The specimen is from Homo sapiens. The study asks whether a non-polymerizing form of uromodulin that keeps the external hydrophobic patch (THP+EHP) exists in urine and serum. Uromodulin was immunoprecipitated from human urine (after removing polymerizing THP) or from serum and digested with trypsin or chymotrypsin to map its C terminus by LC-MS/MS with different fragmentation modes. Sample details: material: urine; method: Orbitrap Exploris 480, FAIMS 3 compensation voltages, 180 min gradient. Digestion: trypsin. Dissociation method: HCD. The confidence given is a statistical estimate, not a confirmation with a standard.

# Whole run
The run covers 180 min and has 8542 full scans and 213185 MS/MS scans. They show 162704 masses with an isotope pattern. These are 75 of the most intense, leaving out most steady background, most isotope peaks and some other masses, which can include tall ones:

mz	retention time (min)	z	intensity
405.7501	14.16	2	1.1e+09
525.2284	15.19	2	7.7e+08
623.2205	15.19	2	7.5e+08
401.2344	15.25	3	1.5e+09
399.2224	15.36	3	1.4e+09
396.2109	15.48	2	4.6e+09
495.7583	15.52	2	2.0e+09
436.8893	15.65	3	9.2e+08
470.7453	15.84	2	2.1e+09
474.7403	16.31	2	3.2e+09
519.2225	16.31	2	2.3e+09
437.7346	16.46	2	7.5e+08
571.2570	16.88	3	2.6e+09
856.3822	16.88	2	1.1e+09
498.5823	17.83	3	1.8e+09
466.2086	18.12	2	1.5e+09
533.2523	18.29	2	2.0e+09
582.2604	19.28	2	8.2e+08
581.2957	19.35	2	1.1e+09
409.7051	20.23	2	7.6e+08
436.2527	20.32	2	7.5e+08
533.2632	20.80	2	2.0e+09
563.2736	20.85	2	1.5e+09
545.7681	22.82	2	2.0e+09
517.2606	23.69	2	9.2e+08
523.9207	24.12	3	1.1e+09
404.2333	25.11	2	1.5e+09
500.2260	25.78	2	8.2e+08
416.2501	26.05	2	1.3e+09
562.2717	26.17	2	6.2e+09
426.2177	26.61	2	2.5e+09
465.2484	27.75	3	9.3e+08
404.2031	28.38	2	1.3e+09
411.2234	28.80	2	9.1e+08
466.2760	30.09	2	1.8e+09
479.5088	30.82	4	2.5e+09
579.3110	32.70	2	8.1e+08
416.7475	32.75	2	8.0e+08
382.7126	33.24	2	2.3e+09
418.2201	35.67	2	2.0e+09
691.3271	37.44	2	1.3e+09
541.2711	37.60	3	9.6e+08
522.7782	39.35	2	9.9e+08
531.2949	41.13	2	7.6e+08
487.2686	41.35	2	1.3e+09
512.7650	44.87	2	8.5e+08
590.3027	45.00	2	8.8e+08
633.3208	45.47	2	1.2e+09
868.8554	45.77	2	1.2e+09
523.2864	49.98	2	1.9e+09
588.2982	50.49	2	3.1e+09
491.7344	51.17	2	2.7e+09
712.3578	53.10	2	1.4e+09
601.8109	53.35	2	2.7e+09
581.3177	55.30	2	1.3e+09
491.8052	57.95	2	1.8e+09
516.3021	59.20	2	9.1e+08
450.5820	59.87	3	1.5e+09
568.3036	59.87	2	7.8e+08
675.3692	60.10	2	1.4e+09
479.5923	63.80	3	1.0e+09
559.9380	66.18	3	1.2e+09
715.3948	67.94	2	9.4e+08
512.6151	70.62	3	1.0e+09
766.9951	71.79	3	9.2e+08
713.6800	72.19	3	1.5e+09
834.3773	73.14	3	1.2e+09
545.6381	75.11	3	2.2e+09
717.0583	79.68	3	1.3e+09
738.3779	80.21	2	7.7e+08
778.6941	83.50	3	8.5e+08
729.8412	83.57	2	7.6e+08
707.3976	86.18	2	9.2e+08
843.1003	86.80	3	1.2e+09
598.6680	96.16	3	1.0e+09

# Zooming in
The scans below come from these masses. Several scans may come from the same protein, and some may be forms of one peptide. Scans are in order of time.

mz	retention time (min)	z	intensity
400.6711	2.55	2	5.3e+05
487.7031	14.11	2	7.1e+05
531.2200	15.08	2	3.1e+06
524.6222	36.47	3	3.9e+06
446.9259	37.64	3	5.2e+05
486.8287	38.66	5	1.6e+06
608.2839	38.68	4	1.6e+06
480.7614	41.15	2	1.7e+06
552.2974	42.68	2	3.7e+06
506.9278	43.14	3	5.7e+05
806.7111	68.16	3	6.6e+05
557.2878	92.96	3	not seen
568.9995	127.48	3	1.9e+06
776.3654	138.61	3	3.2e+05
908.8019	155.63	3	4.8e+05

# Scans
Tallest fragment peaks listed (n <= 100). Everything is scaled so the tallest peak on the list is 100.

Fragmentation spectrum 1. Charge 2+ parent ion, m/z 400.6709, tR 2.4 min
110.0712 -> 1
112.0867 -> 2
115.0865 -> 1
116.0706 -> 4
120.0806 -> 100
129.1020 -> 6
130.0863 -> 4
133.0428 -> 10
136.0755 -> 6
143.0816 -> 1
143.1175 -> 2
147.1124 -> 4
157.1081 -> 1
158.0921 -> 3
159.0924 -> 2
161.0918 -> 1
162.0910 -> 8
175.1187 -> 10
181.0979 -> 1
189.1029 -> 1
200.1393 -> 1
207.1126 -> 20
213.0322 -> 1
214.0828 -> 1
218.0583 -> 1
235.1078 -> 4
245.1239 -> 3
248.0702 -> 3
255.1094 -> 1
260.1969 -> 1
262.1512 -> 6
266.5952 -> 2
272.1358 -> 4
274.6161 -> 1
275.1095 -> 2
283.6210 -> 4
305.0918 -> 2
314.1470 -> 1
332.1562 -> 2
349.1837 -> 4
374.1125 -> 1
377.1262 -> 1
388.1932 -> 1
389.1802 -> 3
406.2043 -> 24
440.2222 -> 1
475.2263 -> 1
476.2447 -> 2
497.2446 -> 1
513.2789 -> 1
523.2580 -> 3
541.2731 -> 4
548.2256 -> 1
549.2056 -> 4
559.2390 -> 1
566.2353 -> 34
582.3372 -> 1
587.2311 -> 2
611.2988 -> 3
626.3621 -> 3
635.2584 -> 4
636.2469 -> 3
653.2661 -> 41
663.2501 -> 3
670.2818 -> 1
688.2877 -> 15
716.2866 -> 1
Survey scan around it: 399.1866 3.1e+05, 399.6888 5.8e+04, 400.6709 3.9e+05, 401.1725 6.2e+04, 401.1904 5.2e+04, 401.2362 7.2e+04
Proposed peptide: FSC(cam)GSSR
Match probability: 99%
Alternative assignments: -
Protein: Keratin, type II cuticular Hb5 (KRT85, P78386) (or a close relative), a common contaminant
Fragment ions: 112.09 [R-17 immonium], 120.08 [F immonium], 133.04 [C(cam) immonium], 157.11 [y1-18], 158.09 [y1-17], 175.12 [y1], 207.11 [a2], 218.06 [int(C(cam)G)], 235.11 [b2], 245.12 [y2-17], 248.07 [int(SC(cam))], 262.15 [y2], 274.62 [y5-18^2+], 275.11 [y5-17^2+], 283.62 [y5^2+], 305.09 [int(SC(cam)G)], 332.16 [y3-17], 349.18 [y3], 377.13 [b3-18], 388.19 [y4-18], 389.18 [y4-17], 406.20 [y4], 548.23 [y5-18], 549.21 [y5-17], 566.24 [y5], 635.26 [y6-18], 636.25 [y6-17], 653.27 [y6]

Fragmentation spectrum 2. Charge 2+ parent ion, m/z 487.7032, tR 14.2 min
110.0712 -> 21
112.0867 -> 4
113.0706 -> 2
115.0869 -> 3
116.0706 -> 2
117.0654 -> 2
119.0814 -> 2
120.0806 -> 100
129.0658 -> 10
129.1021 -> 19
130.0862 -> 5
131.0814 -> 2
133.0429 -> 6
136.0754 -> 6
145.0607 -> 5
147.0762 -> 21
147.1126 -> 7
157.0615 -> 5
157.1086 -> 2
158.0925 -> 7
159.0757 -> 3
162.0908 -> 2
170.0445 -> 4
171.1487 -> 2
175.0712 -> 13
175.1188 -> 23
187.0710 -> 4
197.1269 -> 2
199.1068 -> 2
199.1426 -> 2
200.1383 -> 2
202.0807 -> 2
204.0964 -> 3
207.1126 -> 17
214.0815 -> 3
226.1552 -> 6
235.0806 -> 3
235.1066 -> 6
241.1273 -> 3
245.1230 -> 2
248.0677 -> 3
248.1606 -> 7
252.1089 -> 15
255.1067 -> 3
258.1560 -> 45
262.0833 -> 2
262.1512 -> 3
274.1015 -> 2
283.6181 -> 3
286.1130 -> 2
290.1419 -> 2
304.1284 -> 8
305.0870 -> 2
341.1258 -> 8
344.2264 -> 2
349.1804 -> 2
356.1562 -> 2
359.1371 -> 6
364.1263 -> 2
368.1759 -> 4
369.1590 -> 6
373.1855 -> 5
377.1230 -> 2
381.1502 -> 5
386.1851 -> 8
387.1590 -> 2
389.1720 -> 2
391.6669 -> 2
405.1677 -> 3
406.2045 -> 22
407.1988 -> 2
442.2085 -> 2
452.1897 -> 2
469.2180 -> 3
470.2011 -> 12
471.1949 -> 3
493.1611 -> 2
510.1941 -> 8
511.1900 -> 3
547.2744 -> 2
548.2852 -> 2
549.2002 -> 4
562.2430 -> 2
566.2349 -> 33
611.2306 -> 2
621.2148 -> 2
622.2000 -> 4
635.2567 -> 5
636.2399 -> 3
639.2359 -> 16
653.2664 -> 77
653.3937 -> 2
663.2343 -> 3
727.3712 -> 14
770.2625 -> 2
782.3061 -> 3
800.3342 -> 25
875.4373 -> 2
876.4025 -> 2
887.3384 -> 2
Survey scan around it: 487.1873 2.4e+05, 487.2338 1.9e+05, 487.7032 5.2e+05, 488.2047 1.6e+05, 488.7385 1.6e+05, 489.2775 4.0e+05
Relative to scan 1, this peptide measures about 174.06 Da heavier. The peaks in common include scan 1's y1, y2, y3, y4, y5, y5^2+ and y6.
Proposed peptide: SSFSC(cam)GSSR
Match probability: 99%
Alternative assignments: -
Protein: Keratin, type II cuticular Hb5 (KRT85, P78386) (or a close relative), a common contaminant
Fragment ions: 112.09 [R-17 immonium], 117.07 [int(GS-28)], 120.08 [F immonium], 133.04 [C(cam) immonium], 145.06 [int(GS)], 147.08 [a2], 157.06 [b2-18], 157.11 [y1-18], 158.09 [y1-17], 175.07 [b2], 175.12 [y1], 207.11 [int(SF-28)], 235.11 [int(SF)], 245.12 [y2-17], 248.07 [int(SC(cam))], 262.15 [y2], 283.62 [y5^2+], 304.13 [b3-18], 349.18 [y3], 391.67 [y7-18^2+], 406.20 [y4], 566.23 [y5], 635.26 [y6-18], 636.24 [y6-17], 653.27 [y6], 800.33 [y7]

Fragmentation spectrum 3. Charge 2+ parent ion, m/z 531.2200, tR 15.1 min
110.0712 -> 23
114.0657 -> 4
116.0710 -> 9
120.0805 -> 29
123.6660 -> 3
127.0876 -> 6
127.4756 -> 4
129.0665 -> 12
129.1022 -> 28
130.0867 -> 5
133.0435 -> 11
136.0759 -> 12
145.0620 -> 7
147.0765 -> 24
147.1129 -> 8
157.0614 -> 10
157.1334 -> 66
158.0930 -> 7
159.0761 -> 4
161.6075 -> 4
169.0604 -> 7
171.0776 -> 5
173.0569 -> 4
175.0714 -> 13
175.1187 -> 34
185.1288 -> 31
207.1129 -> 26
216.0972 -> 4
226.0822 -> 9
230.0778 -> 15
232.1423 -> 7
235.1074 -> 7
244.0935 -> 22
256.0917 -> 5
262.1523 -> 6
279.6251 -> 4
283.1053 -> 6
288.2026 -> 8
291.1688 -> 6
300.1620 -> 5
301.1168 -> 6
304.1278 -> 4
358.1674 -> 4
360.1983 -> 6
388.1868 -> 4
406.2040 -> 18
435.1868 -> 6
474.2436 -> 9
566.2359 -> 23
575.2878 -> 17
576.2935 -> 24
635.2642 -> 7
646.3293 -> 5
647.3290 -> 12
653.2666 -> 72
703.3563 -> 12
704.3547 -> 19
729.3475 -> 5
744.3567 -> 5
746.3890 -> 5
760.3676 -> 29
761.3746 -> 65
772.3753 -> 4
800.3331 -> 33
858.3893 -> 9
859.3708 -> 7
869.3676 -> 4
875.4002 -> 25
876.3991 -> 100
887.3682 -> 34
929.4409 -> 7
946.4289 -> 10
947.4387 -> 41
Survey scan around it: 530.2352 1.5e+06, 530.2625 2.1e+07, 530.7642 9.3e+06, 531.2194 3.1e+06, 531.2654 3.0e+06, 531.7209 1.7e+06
Relative to scan 2, this peptide measures about 87.03 Da heavier. Recurring here: scan 2's b2, y1, y2, y4, y5, y6 and y7.
Proposed peptide: SSSFSC(cam)GSSR
Match probability: 99%
Alternative assignments: -
Protein: Keratin, type II cuticular Hb5 (KRT85, P78386) (or a close relative), a common contaminant
Fragment ions: 120.08 [F immonium], 133.04 [C(cam) immonium], 147.08 [a2], 157.06 [b2-18], 158.09 [y1-17], 175.07 [b2], 175.12 [y1], 244.09 [b3-18], 262.15 [y2], 406.20 [y4], 435.19 [y8-18^2+], 566.24 [y5], 653.27 [y6], 800.33 [y7], 887.37 [y8]

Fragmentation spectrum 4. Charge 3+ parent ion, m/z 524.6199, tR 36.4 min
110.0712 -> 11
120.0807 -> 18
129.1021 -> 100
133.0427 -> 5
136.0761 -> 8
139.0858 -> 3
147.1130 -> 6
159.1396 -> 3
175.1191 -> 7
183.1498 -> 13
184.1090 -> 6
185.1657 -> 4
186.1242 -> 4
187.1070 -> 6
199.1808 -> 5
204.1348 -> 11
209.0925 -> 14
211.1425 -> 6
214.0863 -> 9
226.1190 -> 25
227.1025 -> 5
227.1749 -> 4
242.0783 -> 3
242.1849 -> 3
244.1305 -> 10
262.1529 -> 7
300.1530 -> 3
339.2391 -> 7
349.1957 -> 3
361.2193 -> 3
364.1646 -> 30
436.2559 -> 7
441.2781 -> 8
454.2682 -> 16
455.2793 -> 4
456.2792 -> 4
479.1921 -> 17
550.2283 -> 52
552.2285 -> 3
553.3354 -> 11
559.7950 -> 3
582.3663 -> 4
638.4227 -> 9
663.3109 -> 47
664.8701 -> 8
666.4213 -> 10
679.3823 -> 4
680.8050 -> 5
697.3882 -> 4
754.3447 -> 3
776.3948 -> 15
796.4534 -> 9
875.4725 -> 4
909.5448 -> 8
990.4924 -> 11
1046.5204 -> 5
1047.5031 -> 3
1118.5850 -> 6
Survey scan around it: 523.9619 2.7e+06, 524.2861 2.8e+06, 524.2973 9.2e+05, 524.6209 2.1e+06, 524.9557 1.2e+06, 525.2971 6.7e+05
Proposed peptide: DKPLKDVIIADC(cam)GK
Match probability: 99%
Alternative assignments: -
Protein: Peptidyl-prolyl cis-trans isomerase B (PPIB, P23284)
Fragment ions: 129.10 [y1-18], 133.04 [C(cam) immonium], 147.11 [y1], 183.15 [int(PL-28)], 186.12 [y2-18], 187.11 [y2-17], 199.18 [int(II-28)], 204.13 [y2], 211.14 [int(PL)], 226.12 [b2-18], 227.10 [b2-17], 227.17 [int(II)], 242.18 [int(LK)], 244.13 [b2], 300.15 [int(IAD)], 339.24 [int(KPL)], 349.20 [b6^2+], 364.16 [y3], 436.26 [b4-18], 454.27 [b4], 455.28 [b8^2+], 456.28 [int(LKDV)], 479.19 [y4], 550.23 [y5], 553.34 [int(PLKDV)], 559.80 [y10^2+], 582.37 [b5], 663.31 [y6], 664.87 [y12^2+], 666.42 [int(PLKDVI)], 679.38 [b6-18], 697.39 [b6], 776.39 [y7], 796.45 [b7], 875.47 [y8], 909.54 [b8], 990.49 [y9], 1118.59 [y10]

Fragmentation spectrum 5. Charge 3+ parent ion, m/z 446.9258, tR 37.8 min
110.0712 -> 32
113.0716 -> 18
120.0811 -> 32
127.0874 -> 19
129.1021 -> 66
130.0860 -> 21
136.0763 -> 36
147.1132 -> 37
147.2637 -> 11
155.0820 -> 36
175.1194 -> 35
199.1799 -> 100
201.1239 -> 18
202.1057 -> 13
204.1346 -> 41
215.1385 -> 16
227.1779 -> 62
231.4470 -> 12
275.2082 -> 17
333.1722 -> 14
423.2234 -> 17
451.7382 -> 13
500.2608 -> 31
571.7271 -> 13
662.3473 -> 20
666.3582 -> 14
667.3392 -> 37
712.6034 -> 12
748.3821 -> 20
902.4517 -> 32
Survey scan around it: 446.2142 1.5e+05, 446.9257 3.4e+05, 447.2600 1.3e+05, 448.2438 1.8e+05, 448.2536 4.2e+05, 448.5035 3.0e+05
Proposed peptide: LLLPGPSAADEKK
Match probability: 99%
Alternative assignments: -
Protein: Peptidyl-prolyl cis-trans isomerase B (PPIB, P23284)
Fragment ions: 127.09 [int(PG-28)], 129.10 [y1-18], 130.09 [y1-17], 147.11 [y1], 155.08 [int(PG)], 199.18 [a2], 227.18 [b2], 275.21 [y2], 423.22 [y8^2+], 451.74 [y9^2+], 500.26 [y10^2+], 748.38 [y7], 902.45 [y9]

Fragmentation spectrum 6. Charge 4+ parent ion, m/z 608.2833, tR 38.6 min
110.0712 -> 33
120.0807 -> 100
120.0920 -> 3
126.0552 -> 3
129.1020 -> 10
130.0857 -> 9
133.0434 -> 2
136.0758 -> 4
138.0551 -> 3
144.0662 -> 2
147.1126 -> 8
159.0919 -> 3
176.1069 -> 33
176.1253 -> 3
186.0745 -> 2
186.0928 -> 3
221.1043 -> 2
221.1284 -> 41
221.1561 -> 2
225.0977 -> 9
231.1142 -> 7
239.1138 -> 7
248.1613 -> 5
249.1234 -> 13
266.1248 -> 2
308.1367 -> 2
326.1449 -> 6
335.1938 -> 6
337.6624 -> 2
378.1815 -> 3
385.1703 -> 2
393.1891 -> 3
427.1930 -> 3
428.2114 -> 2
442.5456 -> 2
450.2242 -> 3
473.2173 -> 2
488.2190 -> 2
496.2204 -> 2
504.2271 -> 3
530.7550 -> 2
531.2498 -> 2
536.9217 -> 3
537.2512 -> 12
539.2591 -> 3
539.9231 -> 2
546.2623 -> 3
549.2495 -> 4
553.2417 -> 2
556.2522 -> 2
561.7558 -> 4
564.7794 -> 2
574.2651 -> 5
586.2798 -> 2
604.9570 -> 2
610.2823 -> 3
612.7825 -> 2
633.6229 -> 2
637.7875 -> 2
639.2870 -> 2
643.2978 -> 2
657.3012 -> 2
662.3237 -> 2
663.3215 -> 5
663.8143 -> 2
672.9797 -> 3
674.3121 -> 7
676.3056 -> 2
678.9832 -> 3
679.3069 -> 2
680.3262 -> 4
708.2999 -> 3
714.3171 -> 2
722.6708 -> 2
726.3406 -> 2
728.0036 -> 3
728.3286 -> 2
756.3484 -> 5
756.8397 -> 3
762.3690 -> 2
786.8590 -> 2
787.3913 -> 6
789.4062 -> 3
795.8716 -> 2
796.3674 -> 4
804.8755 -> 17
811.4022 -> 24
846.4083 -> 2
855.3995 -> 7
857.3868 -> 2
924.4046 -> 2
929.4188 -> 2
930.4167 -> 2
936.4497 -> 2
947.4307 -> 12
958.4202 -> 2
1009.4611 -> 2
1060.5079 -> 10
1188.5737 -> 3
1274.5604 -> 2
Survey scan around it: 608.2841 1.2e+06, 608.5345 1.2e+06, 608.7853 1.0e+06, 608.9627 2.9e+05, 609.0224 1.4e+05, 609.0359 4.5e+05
Proposed peptide: FTFTSHTPGEHQIC(cam)LHSN(deam)STK
Match probability: 98%
Alternative assignments: -
Protein: Transmembrane emp24 domain-containing protein 9 (TMED9, Q9BVK6)
Fragment ions: 110.07 [H immonium], 120.08 [F immonium], 129.10 [y1-18], 130.09 [y1-17], 133.04 [C(cam) immonium], 147.11 [y1], 159.09 [y3-18^2+], 221.10 [int(HT-18)], 221.13 [a2], 225.10 [int(SH)], 231.11 [b2-18], 239.11 [int(HT)], 248.16 [y2], 249.12 [b2], 266.12 [int(HQ)], 308.14 [int(TSH-18)], 326.14 [int(TSH)], 335.19 [y3], 337.66 [y6^2+], 378.18 [b3-18], 385.17 [int(TPGE)], 393.19 [int(HTPG)], 427.19 [int(TSHT)], 442.55 [y11^3+], 450.22 [y4], 473.22 [int(FTSH)], 530.76 [y9^2+], 536.92 [y14^3+], 537.25 [y5], 553.24 [b10^2+], 586.28 [b15^3+], 612.78 [b11-18^2+], 662.32 [int(PGEHQI)], 663.32 [y11^2+], 674.31 [y6], 678.98 [y18^3+], 728.00 [y19^3+], 728.33 [b19^3+], 756.35 [y13^2+], 787.39 [y7], 795.87 [y14-18^2+], 796.37 [y14-17^2+], 804.88 [y14^2+], 846.41 [y15-18^2+], 855.40 [y15^2+], 929.42 [y8-18], 930.42 [y8-17], 947.43 [y8], 1009.46 [y18-17^2+], 1060.51 [y9], 1188.57 [y10]

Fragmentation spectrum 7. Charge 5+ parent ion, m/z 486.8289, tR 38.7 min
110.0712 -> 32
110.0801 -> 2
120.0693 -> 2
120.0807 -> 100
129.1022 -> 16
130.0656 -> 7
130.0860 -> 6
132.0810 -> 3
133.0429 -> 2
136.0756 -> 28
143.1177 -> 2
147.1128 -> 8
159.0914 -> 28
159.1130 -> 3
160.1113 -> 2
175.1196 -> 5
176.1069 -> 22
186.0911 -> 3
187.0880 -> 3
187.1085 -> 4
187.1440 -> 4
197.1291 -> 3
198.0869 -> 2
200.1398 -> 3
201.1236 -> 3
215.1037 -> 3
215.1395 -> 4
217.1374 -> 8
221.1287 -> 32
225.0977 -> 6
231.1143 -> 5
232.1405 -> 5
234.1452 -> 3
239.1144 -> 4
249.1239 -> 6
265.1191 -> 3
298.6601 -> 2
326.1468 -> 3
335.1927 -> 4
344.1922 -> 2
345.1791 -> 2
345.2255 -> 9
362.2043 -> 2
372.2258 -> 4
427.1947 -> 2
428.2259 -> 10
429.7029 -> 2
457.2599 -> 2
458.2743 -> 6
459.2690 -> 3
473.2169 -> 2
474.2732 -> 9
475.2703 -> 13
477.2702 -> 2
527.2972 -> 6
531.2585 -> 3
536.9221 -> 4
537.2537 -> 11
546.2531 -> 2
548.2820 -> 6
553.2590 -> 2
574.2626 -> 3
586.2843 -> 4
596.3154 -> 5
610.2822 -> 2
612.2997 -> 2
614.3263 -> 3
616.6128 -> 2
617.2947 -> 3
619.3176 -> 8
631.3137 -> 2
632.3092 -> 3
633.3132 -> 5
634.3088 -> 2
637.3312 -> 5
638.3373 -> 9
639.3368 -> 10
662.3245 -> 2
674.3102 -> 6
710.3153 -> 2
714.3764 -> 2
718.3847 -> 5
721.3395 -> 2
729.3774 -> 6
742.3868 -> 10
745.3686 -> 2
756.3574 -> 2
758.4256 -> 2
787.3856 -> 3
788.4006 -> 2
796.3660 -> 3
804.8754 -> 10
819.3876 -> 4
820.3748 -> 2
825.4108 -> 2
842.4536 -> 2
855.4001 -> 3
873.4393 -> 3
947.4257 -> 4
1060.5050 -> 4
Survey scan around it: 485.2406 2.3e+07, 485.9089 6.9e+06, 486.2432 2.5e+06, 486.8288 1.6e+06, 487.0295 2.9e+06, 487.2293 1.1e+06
Same neutral mass as scan 6, at another charge and at about the same time. The peaks in common include that scan's y6, y7, y8, y9, y13^2+, y14^2+, y14^3+ and y15^2+.
Proposed peptide: FTFTSHTPGEHQIC(cam)LHSN(deam)STK
Match probability: 95%
Alternative assignments: -
Protein: Transmembrane emp24 domain-containing protein 9 (TMED9, Q9BVK6)
Fragment ions: 110.07 [H immonium], 120.08 [F immonium], 129.10 [y1-18], 130.09 [y1-17], 133.04 [C(cam) immonium], 147.11 [y1], 159.09 [y3-18^2+], 221.13 [a2], 225.10 [int(SH)], 231.11 [b2-18], 239.11 [int(HT)], 249.12 [b2], 326.15 [int(TSH)], 335.19 [y3], 427.19 [int(TSHT)], 473.22 [int(FTSH)], 536.92 [y14^3+], 537.25 [y5], 553.26 [b10^2+], 586.28 [b15^3+], 662.32 [int(PGEHQI)], 674.31 [y6], 721.34 [b6], 756.36 [y13^2+], 787.39 [y7], 796.37 [y14-17^2+], 804.88 [y14^2+], 855.40 [y15^2+], 947.43 [y8], 1060.51 [y9]

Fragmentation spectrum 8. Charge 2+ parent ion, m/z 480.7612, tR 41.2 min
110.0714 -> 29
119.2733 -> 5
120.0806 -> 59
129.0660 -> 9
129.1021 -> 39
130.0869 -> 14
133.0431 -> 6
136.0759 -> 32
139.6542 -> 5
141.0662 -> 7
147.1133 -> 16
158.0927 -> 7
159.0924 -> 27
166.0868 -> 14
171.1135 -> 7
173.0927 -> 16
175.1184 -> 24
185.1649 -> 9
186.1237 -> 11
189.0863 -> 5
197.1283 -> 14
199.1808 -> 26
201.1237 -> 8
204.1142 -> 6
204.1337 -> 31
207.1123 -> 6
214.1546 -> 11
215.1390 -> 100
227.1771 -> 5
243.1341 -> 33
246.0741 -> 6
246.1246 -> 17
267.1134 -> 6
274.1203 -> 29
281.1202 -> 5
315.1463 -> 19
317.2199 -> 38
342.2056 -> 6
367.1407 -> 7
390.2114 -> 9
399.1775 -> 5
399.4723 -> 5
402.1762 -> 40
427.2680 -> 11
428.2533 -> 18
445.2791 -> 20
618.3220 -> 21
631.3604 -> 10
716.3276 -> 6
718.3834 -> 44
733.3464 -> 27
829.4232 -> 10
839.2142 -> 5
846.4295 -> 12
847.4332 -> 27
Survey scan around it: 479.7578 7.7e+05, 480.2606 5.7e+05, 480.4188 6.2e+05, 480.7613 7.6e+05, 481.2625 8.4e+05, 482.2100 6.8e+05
Proposed peptide: LESWQIGK
Match probability: 99%
Alternative assignments: -
Protein: D-dopachrome decarboxylase (DDT, P30046)
Fragment ions: 129.10 [y1-18], 130.09 [y1-17], 147.11 [y1], 159.09 [W immonium], 186.12 [y2-18], 204.13 [y2], 215.14 [a2], 243.13 [b2], 317.22 [y3], 402.18 [int(SWQ)], 427.27 [y4-18], 428.25 [y4-17], 445.28 [y4], 631.36 [y5], 718.38 [y6], 829.42 [y7-18], 847.43 [y7]

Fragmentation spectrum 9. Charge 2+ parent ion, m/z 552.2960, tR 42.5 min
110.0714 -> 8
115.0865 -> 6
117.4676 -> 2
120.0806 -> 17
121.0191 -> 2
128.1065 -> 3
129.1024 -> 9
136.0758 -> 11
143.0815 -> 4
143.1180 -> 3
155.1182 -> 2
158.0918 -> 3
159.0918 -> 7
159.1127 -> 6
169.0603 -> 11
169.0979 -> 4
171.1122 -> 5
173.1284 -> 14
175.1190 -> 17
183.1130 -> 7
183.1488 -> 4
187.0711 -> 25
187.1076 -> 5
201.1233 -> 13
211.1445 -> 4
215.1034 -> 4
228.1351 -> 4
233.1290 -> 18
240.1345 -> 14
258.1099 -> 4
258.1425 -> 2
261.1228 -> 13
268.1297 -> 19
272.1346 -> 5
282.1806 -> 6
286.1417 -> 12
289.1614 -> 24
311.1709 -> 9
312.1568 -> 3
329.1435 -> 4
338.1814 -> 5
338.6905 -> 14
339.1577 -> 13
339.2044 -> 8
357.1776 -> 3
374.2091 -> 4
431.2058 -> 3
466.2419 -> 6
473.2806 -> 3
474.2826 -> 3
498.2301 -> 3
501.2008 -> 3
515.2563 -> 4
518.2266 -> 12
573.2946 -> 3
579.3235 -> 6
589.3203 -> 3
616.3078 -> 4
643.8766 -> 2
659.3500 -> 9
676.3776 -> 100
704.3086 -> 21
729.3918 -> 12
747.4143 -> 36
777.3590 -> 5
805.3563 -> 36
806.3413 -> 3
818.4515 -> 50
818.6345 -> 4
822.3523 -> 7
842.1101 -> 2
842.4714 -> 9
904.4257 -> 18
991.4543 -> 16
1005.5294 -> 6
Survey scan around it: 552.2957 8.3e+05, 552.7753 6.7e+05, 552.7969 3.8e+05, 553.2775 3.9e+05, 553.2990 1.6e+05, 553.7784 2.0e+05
Proposed peptide: EGVAAPLQYR
Match probability: 99%
Alternative assignments: -
Protein: Osteoclast-associated immunoglobulin-like receptor (OSCAR, Q8IYS5)
Fragment ions: 115.09 [int(AA-28)], 136.08 [Y immonium], 143.08 [int(AA)], 143.12 [int(VA-28)], 158.09 [y1-17], 169.06 [b2-18], 169.10 [int(AP)], 171.11 [int(VA)], 175.12 [y1], 183.15 [int(PL-28)], 187.07 [b2], 211.14 [int(PL)], 228.14 [int(GVA)], 240.13 [int(AAP)], 258.14 [a3], 268.13 [b3-18], 282.18 [int(APL)], 286.14 [b3], 338.18 [y2], 338.69 [y5^2+], 339.20 [int(PLQ)], 357.18 [b4], 374.21 [y6^2+], 466.24 [y3], 579.32 [y4], 659.35 [y5-17], 676.38 [y5], 747.41 [y6], 818.45 [y7]

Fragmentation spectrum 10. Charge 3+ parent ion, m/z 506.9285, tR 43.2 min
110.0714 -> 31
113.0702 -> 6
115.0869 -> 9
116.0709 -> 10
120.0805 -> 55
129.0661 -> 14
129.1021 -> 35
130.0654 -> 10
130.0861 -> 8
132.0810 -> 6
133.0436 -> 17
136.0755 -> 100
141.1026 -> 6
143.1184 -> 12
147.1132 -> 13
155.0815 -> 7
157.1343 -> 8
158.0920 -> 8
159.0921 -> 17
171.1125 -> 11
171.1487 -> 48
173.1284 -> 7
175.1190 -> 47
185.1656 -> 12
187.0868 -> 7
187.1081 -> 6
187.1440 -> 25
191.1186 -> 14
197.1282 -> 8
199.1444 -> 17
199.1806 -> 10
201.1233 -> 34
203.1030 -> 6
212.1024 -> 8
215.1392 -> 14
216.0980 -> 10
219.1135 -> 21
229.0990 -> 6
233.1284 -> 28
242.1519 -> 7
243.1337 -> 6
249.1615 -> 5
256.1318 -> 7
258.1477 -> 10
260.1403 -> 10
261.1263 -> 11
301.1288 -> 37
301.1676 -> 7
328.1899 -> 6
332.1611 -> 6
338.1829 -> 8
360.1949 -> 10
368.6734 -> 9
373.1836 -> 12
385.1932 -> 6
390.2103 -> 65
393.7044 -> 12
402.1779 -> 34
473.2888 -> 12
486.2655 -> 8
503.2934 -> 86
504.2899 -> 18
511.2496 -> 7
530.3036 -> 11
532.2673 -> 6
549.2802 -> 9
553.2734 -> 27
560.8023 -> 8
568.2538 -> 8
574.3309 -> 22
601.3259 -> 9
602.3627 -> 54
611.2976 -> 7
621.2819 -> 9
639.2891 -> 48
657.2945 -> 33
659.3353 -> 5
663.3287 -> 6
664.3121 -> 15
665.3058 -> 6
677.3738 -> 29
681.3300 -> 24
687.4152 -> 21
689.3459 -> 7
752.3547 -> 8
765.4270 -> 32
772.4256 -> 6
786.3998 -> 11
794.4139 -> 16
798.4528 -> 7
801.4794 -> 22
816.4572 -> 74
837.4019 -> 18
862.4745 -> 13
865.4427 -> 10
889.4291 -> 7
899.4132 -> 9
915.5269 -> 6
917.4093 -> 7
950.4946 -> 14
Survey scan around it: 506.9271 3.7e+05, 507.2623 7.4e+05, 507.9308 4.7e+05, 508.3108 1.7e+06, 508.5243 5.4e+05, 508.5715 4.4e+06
Proposed peptide: YHTPSAPYVLSQR
Match probability: 99%
Alternative assignments: -
Protein: Osteoclast-associated immunoglobulin-like receptor (OSCAR, Q8IYS5)
Fragment ions: 110.07 [H immonium], 136.08 [Y immonium], 158.09 [y1-17], 175.12 [y1], 301.13 [b2], 332.16 [int(APY)], 360.19 [int(PYV)], 368.67 [b7-18^2+], 373.18 [y3-17], 390.21 [y3], 402.18 [b3], 486.27 [y4-17], 503.29 [y4], 568.25 [b5-18], 602.36 [y5], 639.29 [b6-18], 657.29 [b6], 664.31 [b12-17^2+], 765.43 [y6], 862.47 [y7], 899.41 [b8-18], 917.41 [b8]

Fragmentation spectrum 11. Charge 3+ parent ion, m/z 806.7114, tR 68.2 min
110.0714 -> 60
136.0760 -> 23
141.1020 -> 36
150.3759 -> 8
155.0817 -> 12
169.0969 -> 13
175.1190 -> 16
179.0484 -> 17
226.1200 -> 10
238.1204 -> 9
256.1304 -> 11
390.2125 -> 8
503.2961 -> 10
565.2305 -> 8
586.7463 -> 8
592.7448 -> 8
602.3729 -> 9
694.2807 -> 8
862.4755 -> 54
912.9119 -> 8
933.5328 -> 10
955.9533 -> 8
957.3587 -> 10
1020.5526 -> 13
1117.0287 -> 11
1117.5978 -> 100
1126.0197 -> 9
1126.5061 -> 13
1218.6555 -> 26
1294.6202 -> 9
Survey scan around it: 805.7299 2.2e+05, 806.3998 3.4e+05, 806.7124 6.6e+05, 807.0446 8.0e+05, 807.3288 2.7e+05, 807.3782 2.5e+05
Compared with scan 10, the neutral mass is about 899.35 Da heavier. Recurring here: that scan's y1, y3, y4, y5 and y7.
Proposed peptide: APGTYSC(cam)YYHTPSAPYVLSQR
Match probability: 99%
Alternative assignments: -
Protein: Osteoclast-associated immunoglobulin-like receptor (OSCAR, Q8IYS5)
Fragment ions: 110.07 [H immonium], 136.08 [Y immonium], 141.10 [a2], 155.08 [int(PG)], 169.10 [b2], 175.12 [y1], 226.12 [b3], 238.12 [int(PGT-18)], 256.13 [int(PGT)], 390.21 [y3], 503.30 [y4], 602.37 [y5], 862.48 [y7], 912.91 [y15-17^2+], 933.53 [y8], 955.95 [y16-18^2+], 1020.55 [y9], 1117.03 [y19-17^2+], 1117.60 [y10], 1218.66 [y11]

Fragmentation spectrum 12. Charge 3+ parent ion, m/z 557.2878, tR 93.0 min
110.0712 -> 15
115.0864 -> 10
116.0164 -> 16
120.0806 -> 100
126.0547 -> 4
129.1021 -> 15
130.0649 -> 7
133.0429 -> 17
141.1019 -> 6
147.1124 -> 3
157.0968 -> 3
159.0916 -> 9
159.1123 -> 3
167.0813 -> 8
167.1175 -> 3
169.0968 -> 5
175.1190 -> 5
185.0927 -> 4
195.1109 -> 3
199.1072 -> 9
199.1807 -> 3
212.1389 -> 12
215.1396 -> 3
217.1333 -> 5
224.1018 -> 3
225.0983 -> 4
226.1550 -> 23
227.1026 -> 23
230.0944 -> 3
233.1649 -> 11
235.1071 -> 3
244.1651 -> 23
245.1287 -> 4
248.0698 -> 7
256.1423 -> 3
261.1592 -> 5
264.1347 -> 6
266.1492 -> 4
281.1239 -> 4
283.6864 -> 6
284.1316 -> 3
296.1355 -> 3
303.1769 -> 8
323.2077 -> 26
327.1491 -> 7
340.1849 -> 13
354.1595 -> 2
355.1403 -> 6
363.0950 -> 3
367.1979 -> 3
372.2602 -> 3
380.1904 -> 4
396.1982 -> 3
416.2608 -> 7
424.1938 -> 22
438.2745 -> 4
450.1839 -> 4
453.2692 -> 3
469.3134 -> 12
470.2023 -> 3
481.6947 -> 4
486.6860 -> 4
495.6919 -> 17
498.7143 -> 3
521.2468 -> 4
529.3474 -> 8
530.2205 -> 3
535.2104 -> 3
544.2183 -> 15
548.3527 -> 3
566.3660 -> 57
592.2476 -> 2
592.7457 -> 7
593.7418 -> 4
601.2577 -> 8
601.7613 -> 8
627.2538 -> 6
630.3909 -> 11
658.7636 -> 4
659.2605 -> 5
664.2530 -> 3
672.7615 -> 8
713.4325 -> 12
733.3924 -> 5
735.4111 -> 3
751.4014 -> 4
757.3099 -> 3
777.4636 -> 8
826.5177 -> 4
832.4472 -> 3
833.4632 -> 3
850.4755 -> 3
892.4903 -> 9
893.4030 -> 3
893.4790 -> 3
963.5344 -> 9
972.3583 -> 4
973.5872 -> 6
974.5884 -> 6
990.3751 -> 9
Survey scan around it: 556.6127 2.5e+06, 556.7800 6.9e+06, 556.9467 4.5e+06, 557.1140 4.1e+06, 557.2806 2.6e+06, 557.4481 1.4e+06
Proposed peptide: HSAQPWADFTLLGAR
Match probability: 99%
Alternative assignments: -
Protein: Osteoclast-associated immunoglobulin-like receptor (OSCAR, Q8IYS5)
Fragment ions: 110.07 [H immonium], 120.08 [F immonium], 159.09 [W immonium], 175.12 [y1], 225.10 [b2], 296.14 [b3], 303.18 [y3], 396.20 [a4], 416.26 [y4], 424.19 [b4], 470.20 [int(PWAD)], 521.25 [b5], 529.35 [y5], 630.39 [y6], 777.46 [y7], 892.49 [y8], 963.53 [y9]
Looks chimeric with: SC(cam)DKTHTC(cam)PPC(cam)PAPELLGGPSVFLFPPKPK/6 at m/z 556.61, with 147.11 [y1], 244.17 [y2], 248.07 [b2], 363.10 [b3], 372.26 [y3], 469.31 [y4], 566.37 [y5], 713.43 [y6], 826.52 [y7], 973.59 [y8], 990.38 [b8]

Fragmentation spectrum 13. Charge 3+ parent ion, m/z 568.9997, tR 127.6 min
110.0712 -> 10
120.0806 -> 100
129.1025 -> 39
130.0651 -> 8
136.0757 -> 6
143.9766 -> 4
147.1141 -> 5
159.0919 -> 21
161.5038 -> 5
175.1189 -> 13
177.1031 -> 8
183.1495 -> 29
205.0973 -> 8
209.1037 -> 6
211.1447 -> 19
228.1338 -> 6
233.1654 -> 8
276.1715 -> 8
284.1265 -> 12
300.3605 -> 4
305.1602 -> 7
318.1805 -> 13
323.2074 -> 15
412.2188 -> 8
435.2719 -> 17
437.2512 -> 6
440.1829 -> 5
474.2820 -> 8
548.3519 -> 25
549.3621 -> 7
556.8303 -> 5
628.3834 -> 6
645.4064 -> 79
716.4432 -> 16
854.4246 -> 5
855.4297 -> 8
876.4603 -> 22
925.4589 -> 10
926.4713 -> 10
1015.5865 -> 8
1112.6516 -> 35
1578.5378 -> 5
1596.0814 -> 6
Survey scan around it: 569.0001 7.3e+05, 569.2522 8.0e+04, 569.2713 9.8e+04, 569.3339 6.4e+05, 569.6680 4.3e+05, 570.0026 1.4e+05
Proposed peptide: FGLFKPGEIAPLLFR
Match probability: 99%
Alternative assignments: -
Protein: Osteoclast-associated immunoglobulin-like receptor (OSCAR, Q8IYS5)
Fragment ions: 120.08 [F immonium], 175.12 [y1], 177.10 [a2], 183.15 [int(PL-28)], 205.10 [b2], 211.14 [int(PL)], 276.17 [int(FK)], 305.16 [y2-17], 318.18 [b3], 323.21 [y5^2+], 412.22 [int(KPGE)], 435.27 [y3], 548.35 [y4], 556.83 [y10^2+], 628.38 [y5-17], 645.41 [y5], 716.44 [y6], 876.46 [b8], 1015.59 [y9], 1112.65 [y10]

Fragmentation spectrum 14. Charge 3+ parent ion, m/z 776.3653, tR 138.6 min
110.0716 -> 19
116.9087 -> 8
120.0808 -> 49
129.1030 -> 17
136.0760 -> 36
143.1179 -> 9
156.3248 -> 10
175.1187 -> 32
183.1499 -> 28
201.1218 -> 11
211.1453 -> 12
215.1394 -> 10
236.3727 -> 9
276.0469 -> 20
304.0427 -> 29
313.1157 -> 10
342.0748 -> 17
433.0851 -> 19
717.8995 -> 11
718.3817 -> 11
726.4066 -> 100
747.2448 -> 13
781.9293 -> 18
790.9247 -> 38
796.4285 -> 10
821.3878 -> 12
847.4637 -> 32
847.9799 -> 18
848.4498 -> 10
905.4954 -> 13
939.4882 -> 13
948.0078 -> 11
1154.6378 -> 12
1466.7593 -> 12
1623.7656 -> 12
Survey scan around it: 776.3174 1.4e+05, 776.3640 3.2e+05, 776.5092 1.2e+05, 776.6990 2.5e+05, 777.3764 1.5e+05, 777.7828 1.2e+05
Proposed peptide: C(pyrocam)C(cam)ESNLEPLFSGYIETLRR
Match probability: 40%
Alternative assignments: -
Protein: Keratin, type II cuticular Hb5 (KRT85, P78386) (or a close relative), a common contaminant, if the peptide is right
Fragment ions: 120.08 [F immonium], 136.08 [Y immonium], 175.12 [y1], 183.15 [int(PL-28)], 211.15 [int(PL)], 215.14 [int(TL)], 276.05 [a2], 304.04 [b2], 433.09 [b3], 717.90 [y12-17^2+], 726.41 [y12^2+], 747.24 [b6], 781.93 [y13-18^2+], 790.92 [y13^2+], 847.46 [y14^2+], 939.49 [y16-17^2+], 948.01 [y16^2+]

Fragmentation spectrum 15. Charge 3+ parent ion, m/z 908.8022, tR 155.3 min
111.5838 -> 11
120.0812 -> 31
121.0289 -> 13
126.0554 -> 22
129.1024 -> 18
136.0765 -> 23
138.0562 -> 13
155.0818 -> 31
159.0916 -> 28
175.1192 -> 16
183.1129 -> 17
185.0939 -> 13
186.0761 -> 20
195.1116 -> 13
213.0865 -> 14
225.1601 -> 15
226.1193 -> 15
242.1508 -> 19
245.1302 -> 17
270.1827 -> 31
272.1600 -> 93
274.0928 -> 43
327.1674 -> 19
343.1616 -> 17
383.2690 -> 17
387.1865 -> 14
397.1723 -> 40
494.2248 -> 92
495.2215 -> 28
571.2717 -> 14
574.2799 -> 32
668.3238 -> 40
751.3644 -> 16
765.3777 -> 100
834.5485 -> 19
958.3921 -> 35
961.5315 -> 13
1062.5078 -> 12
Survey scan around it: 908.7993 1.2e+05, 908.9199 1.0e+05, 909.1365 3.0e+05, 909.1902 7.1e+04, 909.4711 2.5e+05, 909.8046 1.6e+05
Proposed peptide: GLVLQPLLPQTQDSWDPAPPPSDPGV
Match probability: 90%
Alternative assignments: -
Protein: Osteoclast-associated immunoglobulin-like receptor (OSCAR, Q8IYS5)
Fragment ions: 159.09 [W immonium], 270.18 [b3], 272.16 [y3], 327.17 [int(PQT)], 383.27 [b4], 387.19 [y4], 397.17 [int(PPSD)], 494.22 [int(PPPSD)], 571.27 [y6], 668.32 [y7], 765.38 [y8], 834.55 [b8]

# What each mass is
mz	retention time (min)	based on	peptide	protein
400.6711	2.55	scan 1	FSC(cam)GSSR	KRT85 (or a close relative), a contaminant
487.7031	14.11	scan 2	SSFSC(cam)GSSR	KRT85 (or a close relative), a contaminant
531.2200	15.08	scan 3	SSSFSC(cam)GSSR	KRT85 (or a close relative), a contaminant
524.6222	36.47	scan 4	DKPLKDVIIADC(cam)GK	PPIB
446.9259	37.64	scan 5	LLLPGPSAADEKK	PPIB
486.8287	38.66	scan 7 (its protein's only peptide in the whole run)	FTFTSHTPGEHQIC(cam)LHSN(deam)STK	TMED9 (rests on one peptide)
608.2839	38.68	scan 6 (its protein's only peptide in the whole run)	FTFTSHTPGEHQIC(cam)LHSN(deam)STK	TMED9 (rests on one peptide)
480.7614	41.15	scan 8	LESWQIGK	DDT
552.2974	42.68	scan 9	EGVAAPLQYR	OSCAR
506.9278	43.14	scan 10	YHTPSAPYVLSQR	OSCAR
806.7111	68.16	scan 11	APGTYSC(cam)YYHTPSAPYVLSQR	OSCAR
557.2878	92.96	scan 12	HSAQPWADFTLLGAR	OSCAR
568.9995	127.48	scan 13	FGLFKPGEIAPLLFR	OSCAR
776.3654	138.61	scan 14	C(pyrocam)C(cam)ESNLEPLFSGYIETLRR (only a guess)	KRT85 (or a close relative), a contaminant, if the peptide is right
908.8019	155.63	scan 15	GLVLQPLLPQTQDSWDPAPPPSDPGV	OSCAR

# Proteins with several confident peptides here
- Scans 1, 2 and 3: 3 peptides of Keratin, type II cuticular Hb5 (KRT85, P78386), a common contaminant. These scans cover residues 493-502 of its 507 residues. Scan 14 may belong here too.
- Scans 4 and 5: 2 peptides of Peptidyl-prolyl cis-trans isomerase B (PPIB, P23284). These scans cover residues 25-37 and 191-204 of its 216 residues.
- Scans 9, 10, 11, 12, 13 and 15: 6 peptides of Osteoclast-associated immunoglobulin-like receptor (OSCAR, Q8IYS5). These scans cover residues 62-76, 164-209 and 257-282 of its 282 residues.